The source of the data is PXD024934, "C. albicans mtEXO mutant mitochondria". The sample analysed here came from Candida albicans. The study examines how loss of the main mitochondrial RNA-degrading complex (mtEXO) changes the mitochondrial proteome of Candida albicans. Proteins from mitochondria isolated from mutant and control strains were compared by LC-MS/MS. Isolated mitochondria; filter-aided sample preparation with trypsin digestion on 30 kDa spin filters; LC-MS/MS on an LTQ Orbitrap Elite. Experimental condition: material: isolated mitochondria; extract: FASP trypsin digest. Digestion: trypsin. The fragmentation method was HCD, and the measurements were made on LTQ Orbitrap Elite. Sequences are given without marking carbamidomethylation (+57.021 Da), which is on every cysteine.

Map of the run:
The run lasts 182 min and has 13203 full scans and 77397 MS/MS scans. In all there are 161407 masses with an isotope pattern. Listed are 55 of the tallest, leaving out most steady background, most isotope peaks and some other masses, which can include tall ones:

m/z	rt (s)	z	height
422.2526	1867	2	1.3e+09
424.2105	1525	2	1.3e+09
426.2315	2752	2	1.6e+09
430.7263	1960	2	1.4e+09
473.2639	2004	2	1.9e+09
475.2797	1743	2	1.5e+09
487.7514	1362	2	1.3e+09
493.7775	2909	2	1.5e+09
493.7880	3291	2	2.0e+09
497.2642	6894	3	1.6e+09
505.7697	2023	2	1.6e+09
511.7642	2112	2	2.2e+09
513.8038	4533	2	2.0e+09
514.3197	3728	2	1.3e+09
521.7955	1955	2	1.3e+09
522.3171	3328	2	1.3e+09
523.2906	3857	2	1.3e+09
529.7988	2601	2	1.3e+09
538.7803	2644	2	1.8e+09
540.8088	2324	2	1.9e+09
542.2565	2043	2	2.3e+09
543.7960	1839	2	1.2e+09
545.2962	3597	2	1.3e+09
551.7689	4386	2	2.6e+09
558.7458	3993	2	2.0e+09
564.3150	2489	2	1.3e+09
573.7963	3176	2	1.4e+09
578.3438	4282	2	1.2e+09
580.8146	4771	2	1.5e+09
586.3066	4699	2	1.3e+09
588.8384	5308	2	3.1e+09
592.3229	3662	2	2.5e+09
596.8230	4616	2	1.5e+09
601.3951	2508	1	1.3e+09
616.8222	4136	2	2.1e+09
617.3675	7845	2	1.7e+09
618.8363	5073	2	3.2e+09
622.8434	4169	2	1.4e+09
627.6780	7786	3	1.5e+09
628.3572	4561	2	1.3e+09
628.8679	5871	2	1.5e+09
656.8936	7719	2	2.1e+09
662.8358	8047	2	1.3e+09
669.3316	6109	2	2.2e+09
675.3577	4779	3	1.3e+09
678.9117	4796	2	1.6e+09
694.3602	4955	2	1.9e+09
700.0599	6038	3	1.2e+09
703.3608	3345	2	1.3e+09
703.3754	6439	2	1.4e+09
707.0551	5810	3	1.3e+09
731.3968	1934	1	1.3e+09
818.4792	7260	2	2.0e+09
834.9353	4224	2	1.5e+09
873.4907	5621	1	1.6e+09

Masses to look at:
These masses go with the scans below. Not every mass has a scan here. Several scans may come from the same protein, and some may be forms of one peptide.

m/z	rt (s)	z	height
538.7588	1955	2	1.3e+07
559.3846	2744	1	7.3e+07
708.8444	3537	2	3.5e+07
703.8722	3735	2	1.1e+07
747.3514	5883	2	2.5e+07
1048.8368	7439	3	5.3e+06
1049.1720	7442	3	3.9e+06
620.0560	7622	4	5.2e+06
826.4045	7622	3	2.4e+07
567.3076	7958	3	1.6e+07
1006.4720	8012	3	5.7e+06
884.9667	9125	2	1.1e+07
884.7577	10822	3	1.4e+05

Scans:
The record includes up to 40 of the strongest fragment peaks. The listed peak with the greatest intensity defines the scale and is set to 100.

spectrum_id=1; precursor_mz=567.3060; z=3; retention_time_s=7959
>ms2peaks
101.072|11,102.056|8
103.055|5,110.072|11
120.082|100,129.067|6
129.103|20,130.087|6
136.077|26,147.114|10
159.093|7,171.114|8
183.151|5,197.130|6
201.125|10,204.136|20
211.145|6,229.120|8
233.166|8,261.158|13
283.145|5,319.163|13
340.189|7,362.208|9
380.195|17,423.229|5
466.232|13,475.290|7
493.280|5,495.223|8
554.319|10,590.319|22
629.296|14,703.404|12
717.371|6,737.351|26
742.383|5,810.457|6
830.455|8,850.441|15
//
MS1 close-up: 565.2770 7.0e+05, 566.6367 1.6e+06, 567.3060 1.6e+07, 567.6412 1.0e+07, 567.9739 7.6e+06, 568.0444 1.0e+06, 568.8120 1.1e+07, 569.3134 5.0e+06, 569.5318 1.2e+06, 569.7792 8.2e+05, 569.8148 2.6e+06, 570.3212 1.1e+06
What each peak is:
147.114 → y1 +K
261.158 → y2 +N
362.208 → y3 +T
475.290 → y4 +L
590.319 → y5 +D
703.404 → y6 +I
380.195 → b3 +IEH
493.280 → b4 +I
737.351 → b6 +ED
850.441 → b7 +I
129.103 → y1-H2O
130.087 → y1-NH3
201.125 → int. DI-CO
229.120 → int. DI
495.223 → int. HIED
102.056 → Imm-E
110.072 → Imm-H
120.082 → Imm-F
Candidate sequences:
1. IEHIEDIFIDLTNK (prob. 0.99)
Further peaks fit a co-eluting peptide: IPIETFQELYFDGK (3+), giving y2 204.136, b2 211.145, y3 319.163, y4 466.232, b5 554.319, y5 629.296, y6 742.383

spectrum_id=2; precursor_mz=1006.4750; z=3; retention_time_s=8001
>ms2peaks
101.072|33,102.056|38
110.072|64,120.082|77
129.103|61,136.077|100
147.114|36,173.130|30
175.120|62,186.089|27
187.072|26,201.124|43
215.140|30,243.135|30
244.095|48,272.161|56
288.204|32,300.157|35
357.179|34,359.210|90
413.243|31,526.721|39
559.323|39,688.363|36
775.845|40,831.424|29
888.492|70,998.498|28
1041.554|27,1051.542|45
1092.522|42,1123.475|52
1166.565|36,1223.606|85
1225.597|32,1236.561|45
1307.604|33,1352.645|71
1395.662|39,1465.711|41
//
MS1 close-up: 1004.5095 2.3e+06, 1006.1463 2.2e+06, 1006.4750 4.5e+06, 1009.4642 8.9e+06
What each peak is:
175.120 → y1 +R
288.204 → y2 +I
559.323 → y5 +AAE
688.363 → y6 +E
888.492 → y8 +SL
1051.542 → y9 +Y
1166.565 → y10 +D
1223.606 → y11 +G
1352.645 → y12 +E
1465.711 → y13 +L
526.721 → b10++
1123.475 → b11 +A
1236.561 → b12 +L
1307.604 → b13 +A
775.845 → b15++ +NE
173.130 → int. SL-CO
186.089 → int. GQ
187.072 → int. DA
201.124 → int. SL
215.140 → int. EL-CO
243.135 → int. EL
244.095 → int. QD
300.157 → int. DAL
357.179 → int. NEL
101.072 → Imm-Q
102.056 → Imm-E
110.072 → Imm-H
136.077 → Imm-Y
Candidate sequences:
1. AAEEHGQDVDALANELEGDYSLEAAEIR selected as M+2 (prob. 0.99)

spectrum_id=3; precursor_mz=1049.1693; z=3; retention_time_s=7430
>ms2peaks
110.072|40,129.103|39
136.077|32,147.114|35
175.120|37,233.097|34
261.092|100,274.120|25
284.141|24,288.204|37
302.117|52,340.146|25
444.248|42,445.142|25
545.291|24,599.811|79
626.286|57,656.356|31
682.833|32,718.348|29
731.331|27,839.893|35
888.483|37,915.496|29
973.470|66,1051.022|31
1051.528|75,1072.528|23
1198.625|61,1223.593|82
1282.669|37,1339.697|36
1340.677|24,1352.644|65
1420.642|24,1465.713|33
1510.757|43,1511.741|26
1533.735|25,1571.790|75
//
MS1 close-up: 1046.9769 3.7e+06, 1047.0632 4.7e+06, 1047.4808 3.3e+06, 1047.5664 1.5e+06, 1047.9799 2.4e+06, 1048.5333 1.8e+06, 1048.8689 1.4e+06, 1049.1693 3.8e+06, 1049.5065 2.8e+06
What each peak is:
175.120 → y1 +R
288.204 → y2 +I
888.483 → y8
1223.593 → y11 +GDY
1352.644 → y12 +E
1465.713 → y13 +L
626.286 → b12++
682.833 → b13++ +L
718.348 → b14++ +A
839.893 → b16++ +NE
110.072 → Imm-H
136.077 → Imm-Y
Candidate sequences:
1. KAAEEHGQDVDALANELEGDYSLEAAEIR selected as M+2 (prob. 0.90)

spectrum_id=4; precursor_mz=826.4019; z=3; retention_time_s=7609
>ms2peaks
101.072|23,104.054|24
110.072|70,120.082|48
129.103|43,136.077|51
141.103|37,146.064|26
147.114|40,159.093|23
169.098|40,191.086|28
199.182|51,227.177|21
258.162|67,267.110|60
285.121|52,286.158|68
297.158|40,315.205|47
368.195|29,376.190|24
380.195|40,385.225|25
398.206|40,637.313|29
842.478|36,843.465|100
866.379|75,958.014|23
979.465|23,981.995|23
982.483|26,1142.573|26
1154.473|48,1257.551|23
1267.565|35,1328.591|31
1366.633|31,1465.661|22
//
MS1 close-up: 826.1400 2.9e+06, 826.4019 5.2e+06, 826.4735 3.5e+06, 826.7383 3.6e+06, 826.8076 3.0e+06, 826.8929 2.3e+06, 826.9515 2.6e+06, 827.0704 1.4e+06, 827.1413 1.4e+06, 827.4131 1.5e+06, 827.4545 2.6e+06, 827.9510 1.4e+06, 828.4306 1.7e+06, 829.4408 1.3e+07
What each peak is:
637.313 → y5
866.379 → y8 +GGD
979.465 → y9 +I
1257.551 → y11 +DY
1328.591 → y12 +A
1465.661 → y13 +H
981.995 → y18++
191.086 → a2
297.158 → int. PAQ
368.195 → int. PAQA
101.072 → Imm-Q
104.054 → Imm-M
110.072 → Imm-H
136.077 → Imm-Y
Candidate sequences:
1. MSPAQALLSLHADYIGGDNANYR (prob. 0.90)

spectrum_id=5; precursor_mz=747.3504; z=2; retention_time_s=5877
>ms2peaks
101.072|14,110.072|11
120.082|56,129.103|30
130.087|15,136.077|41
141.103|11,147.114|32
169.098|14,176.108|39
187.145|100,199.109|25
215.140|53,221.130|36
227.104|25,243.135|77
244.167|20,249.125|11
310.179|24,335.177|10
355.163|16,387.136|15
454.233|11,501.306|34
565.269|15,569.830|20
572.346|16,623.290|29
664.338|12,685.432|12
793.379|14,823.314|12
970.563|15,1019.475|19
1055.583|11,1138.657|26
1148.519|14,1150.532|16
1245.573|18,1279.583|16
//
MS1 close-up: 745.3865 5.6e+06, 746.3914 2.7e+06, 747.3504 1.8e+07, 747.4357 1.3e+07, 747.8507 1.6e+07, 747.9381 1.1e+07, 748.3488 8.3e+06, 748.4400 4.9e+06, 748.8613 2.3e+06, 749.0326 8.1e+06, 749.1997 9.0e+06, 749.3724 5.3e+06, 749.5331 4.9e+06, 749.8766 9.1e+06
What each peak is:
147.114 → y1 +K
310.179 → y2 +Y
1019.475 → y7
1148.519 → y8 +E
1245.573 → y9 +P
623.290 → y9++
249.125 → b2 +FT
129.103 → y1-H2O
130.087 → y1-NH3
221.130 → a2
387.136 → int. PEC
823.314 → int. PECLCY
120.082 → Imm-F
136.077 → Imm-Y
Candidate sequences:
1. FTPECLCYIYK (prob. 0.99)
Further peaks fit a co-eluting peptide: IEIPAGEVIAPGSIK (2+), giving b2 243.135, y5 501.306, y6 572.346, y7 685.432, y10 970.563, y12 1138.657

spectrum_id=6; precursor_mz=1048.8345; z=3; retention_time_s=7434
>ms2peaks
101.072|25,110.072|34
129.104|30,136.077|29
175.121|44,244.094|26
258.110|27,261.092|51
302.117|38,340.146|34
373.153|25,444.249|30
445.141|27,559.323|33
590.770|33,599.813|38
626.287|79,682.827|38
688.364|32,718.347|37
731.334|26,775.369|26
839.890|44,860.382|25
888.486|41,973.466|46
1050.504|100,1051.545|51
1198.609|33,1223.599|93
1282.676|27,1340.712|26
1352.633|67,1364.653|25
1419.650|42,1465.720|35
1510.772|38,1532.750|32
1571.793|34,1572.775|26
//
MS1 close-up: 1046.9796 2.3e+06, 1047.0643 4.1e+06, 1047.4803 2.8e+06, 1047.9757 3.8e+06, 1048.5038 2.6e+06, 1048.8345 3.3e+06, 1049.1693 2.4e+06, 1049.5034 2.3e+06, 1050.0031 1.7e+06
What each peak is:
175.121 → y1 +R
559.323 → y5
688.364 → y6 +E
888.486 → y8 +SL
1051.545 → y9 +Y
1223.599 → y11 +GD
1352.633 → y12 +E
1465.720 → y13 +L
590.770 → b11++
626.287 → b12++ +A
1364.653 → b13 +L
682.827 → b13++
718.347 → b14++ +A
775.369 → b15++ +N
839.890 → b16++ +E
1419.650 → b27-H2O++
244.094 → int. QD
101.072 → Imm-Q
110.072 → Imm-H
136.077 → Imm-Y
Candidate sequences:
1. KAAEEHGQDVDALANELEGDYSLEAAEIR selected as M+1 (prob. 0.90)

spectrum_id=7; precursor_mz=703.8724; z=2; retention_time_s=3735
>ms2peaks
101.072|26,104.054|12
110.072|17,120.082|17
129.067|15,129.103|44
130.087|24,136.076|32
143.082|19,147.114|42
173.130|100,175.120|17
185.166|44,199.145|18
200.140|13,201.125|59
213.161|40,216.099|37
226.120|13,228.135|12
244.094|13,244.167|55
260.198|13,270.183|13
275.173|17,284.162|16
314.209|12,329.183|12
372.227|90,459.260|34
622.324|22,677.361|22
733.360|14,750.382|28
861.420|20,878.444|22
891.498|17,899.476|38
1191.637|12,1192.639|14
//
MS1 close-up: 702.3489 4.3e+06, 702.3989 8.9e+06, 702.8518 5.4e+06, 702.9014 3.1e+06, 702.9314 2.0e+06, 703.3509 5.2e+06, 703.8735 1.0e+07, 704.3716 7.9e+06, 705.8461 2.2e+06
What each peak is:
147.114 → y1 +K
275.173 → y3 +GA
372.227 → y4 +P
459.260 → y5 +S
622.324 → y6 +Y
750.382 → y7 +Q
878.444 → y8 +Q
201.125 → b2 +SL
129.103 → y1-H2O
130.087 → y1-NH3
200.140 → y2-H2O
733.360 → y7-NH3
861.420 → y8-NH3
284.162 → b3-H2O
173.130 → a2
129.067 → int. GA
216.099 → int. TN
226.120 → int. PGA
228.135 → int. NL
329.183 → int. LTN
101.072 → Imm-Q
136.076 → Imm-Y
Candidate sequences:
1. SLTNLQQYSPGAK (prob. 0.99)
Further peaks fit a co-eluting peptide: IVTAQTISGTGSLR (2+), giving y1 175.120, b2 213.161, b3 314.209, y7 677.361, y9 891.498, y12 1191.637

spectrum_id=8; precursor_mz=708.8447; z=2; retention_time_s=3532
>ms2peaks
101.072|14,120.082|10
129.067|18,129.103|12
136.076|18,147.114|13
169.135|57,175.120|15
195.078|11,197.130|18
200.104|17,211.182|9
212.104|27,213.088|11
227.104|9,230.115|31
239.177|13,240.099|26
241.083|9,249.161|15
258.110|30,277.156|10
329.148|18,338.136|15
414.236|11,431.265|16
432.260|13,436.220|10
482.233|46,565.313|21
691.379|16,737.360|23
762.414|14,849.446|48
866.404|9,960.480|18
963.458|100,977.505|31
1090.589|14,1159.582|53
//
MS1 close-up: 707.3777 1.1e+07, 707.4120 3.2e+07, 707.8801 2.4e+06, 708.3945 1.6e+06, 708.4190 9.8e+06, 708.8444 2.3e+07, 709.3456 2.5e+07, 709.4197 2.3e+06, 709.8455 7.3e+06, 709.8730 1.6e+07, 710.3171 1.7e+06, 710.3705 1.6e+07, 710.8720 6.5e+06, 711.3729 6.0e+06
What each peak is:
175.120 → y1 +R
565.313 → y4 +YLN
866.404 → y7 +EGD
963.458 → y8 +P
482.233 → y8++
1159.582 → y10 +PV
258.110 → b2 +QE
240.099 → b2-H2O
241.083 → b2-NH3
338.136 → b3-NH3
436.220 → b4-H2O
101.072 → a1
230.115 → a2
169.135 → int. PV-CO
197.130 → int. PV
227.104 → int. EP
249.161 → int. YL-CO
277.156 → int. YL
136.076 → Imm-Y
Candidate sequences:
1. QEPVPEGDYLNR (prob. 0.99)

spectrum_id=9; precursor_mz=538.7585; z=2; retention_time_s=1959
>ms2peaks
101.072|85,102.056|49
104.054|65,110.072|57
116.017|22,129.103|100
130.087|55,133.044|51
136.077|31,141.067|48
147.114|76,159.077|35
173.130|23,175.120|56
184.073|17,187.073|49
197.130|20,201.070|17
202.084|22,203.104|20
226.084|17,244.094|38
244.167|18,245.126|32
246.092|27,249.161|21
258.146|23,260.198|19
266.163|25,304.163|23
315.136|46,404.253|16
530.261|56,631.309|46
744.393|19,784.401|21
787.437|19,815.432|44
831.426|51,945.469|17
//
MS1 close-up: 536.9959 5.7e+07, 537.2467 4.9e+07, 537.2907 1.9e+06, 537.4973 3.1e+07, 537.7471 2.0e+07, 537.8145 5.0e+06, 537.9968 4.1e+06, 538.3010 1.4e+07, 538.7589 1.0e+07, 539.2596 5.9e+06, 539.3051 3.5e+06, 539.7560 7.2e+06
What each peak is:
175.120 → y1 +R
304.163 → y2 +E
530.261 → y4 +PE
631.309 → y5 +T
744.393 → y6 +L
831.426 → y7 +S
945.469 → y8 +N
246.092 → b2 +MN
102.056 → Imm-E
104.054 → Imm-M
Candidate sequences:
1. MNSLTPEER (prob. 0.99)

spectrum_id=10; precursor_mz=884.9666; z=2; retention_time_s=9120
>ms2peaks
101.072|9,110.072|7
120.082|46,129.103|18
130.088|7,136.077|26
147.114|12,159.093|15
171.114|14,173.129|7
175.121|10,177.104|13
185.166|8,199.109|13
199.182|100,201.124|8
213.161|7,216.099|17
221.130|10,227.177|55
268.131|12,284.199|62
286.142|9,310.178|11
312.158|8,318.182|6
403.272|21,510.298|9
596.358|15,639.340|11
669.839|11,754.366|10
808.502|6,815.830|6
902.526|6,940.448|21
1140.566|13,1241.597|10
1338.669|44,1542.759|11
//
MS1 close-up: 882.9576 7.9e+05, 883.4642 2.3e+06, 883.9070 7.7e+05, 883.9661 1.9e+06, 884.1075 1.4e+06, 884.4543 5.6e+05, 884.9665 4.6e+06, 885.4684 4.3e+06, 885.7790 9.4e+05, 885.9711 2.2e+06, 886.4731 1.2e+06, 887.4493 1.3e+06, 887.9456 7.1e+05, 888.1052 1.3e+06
What each peak is:
147.114 → y1 +K
310.178 → y2 +Y
510.298 → y4 +SL
639.340 → y5 +E
754.366 → y6 +D
940.448 → y7 +W
1140.566 → y9 +SI
1338.669 → y11 +PT
669.839 → y11++
1542.759 → y13 +GF
227.177 → b2 +LI
284.199 → b3 +G
129.103 → y1-H2O
130.088 → y1-NH3
199.182 → a2
171.114 → int. IG
173.129 → int. SI-CO
199.109 → int. PT
201.124 → int. SI
268.131 → int. PTS-H2O
286.142 → int. PTS
318.182 → int. IGF
120.082 → Imm-F
136.077 → Imm-Y
159.093 → Imm-W
Candidate sequences:
1. LIGFPTSIWDESLYK (prob. 0.99)

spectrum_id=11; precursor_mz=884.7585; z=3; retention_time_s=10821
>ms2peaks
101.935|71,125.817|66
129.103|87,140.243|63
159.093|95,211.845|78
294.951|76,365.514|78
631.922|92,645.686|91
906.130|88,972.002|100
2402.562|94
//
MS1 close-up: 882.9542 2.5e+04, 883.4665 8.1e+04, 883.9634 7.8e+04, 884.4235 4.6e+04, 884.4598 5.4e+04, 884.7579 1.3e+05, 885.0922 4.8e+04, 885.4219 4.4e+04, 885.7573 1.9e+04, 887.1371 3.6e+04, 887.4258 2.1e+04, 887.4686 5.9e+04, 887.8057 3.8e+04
What each peak is:
129.103 → y1-H2O
159.093 → Imm-W
Candidate sequences:
1. KWYFSSQQDLDDSLGFANMTLGK selected as M+1 (prob. 0.40)

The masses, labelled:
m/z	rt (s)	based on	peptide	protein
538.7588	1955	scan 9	MNSLTPEER	GSC1
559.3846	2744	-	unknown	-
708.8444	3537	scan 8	QEPVPEGDYLNR	GSC1
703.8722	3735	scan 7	SLTNLQQYSPGAK	GTR1
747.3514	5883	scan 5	FTPECLCYIYK	GSC1
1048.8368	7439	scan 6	KAAEEHGQDVDALANELEGDYSLEAAEIR selected as M+1	GSC1
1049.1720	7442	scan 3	KAAEEHGQDVDALANELEGDYSLEAAEIR selected as M+2	GSC1
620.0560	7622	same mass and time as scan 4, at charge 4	MSPAQALLSLHADYIGGDNANYR	GSC1
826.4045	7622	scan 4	MSPAQALLSLHADYIGGDNANYR	GSC1
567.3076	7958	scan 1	IEHIEDIFIDLTNK	GSC1
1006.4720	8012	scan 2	AAEEHGQDVDALANELEGDYSLEAAEIR selected as M+2	GSC1
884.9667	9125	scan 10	LIGFPTSIWDESLYK	GTR1
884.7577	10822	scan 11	KWYFSSQQDLDDSLGFANMTLGK selected as M+1 (only a guess)	GSC1, if the peptide is right

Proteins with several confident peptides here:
- Scans 1, 2, 3, 4, 5, 6, 8 and 9: 7 peptides of 1,3-beta-glucan synthase (GSC1, A0A1D8PCT0). These scans cover residues 161-174, 200-222, 262-290, 295-303, 322-332 and 347-358 of its 1897 residues. Scan 11 may belong here too.
- Scans 7 and 10: 2 peptides of GTP-binding protein (GTR1, A0A1D8PI64). These scans cover residues 110-122 and 160-174 of its 352 residues.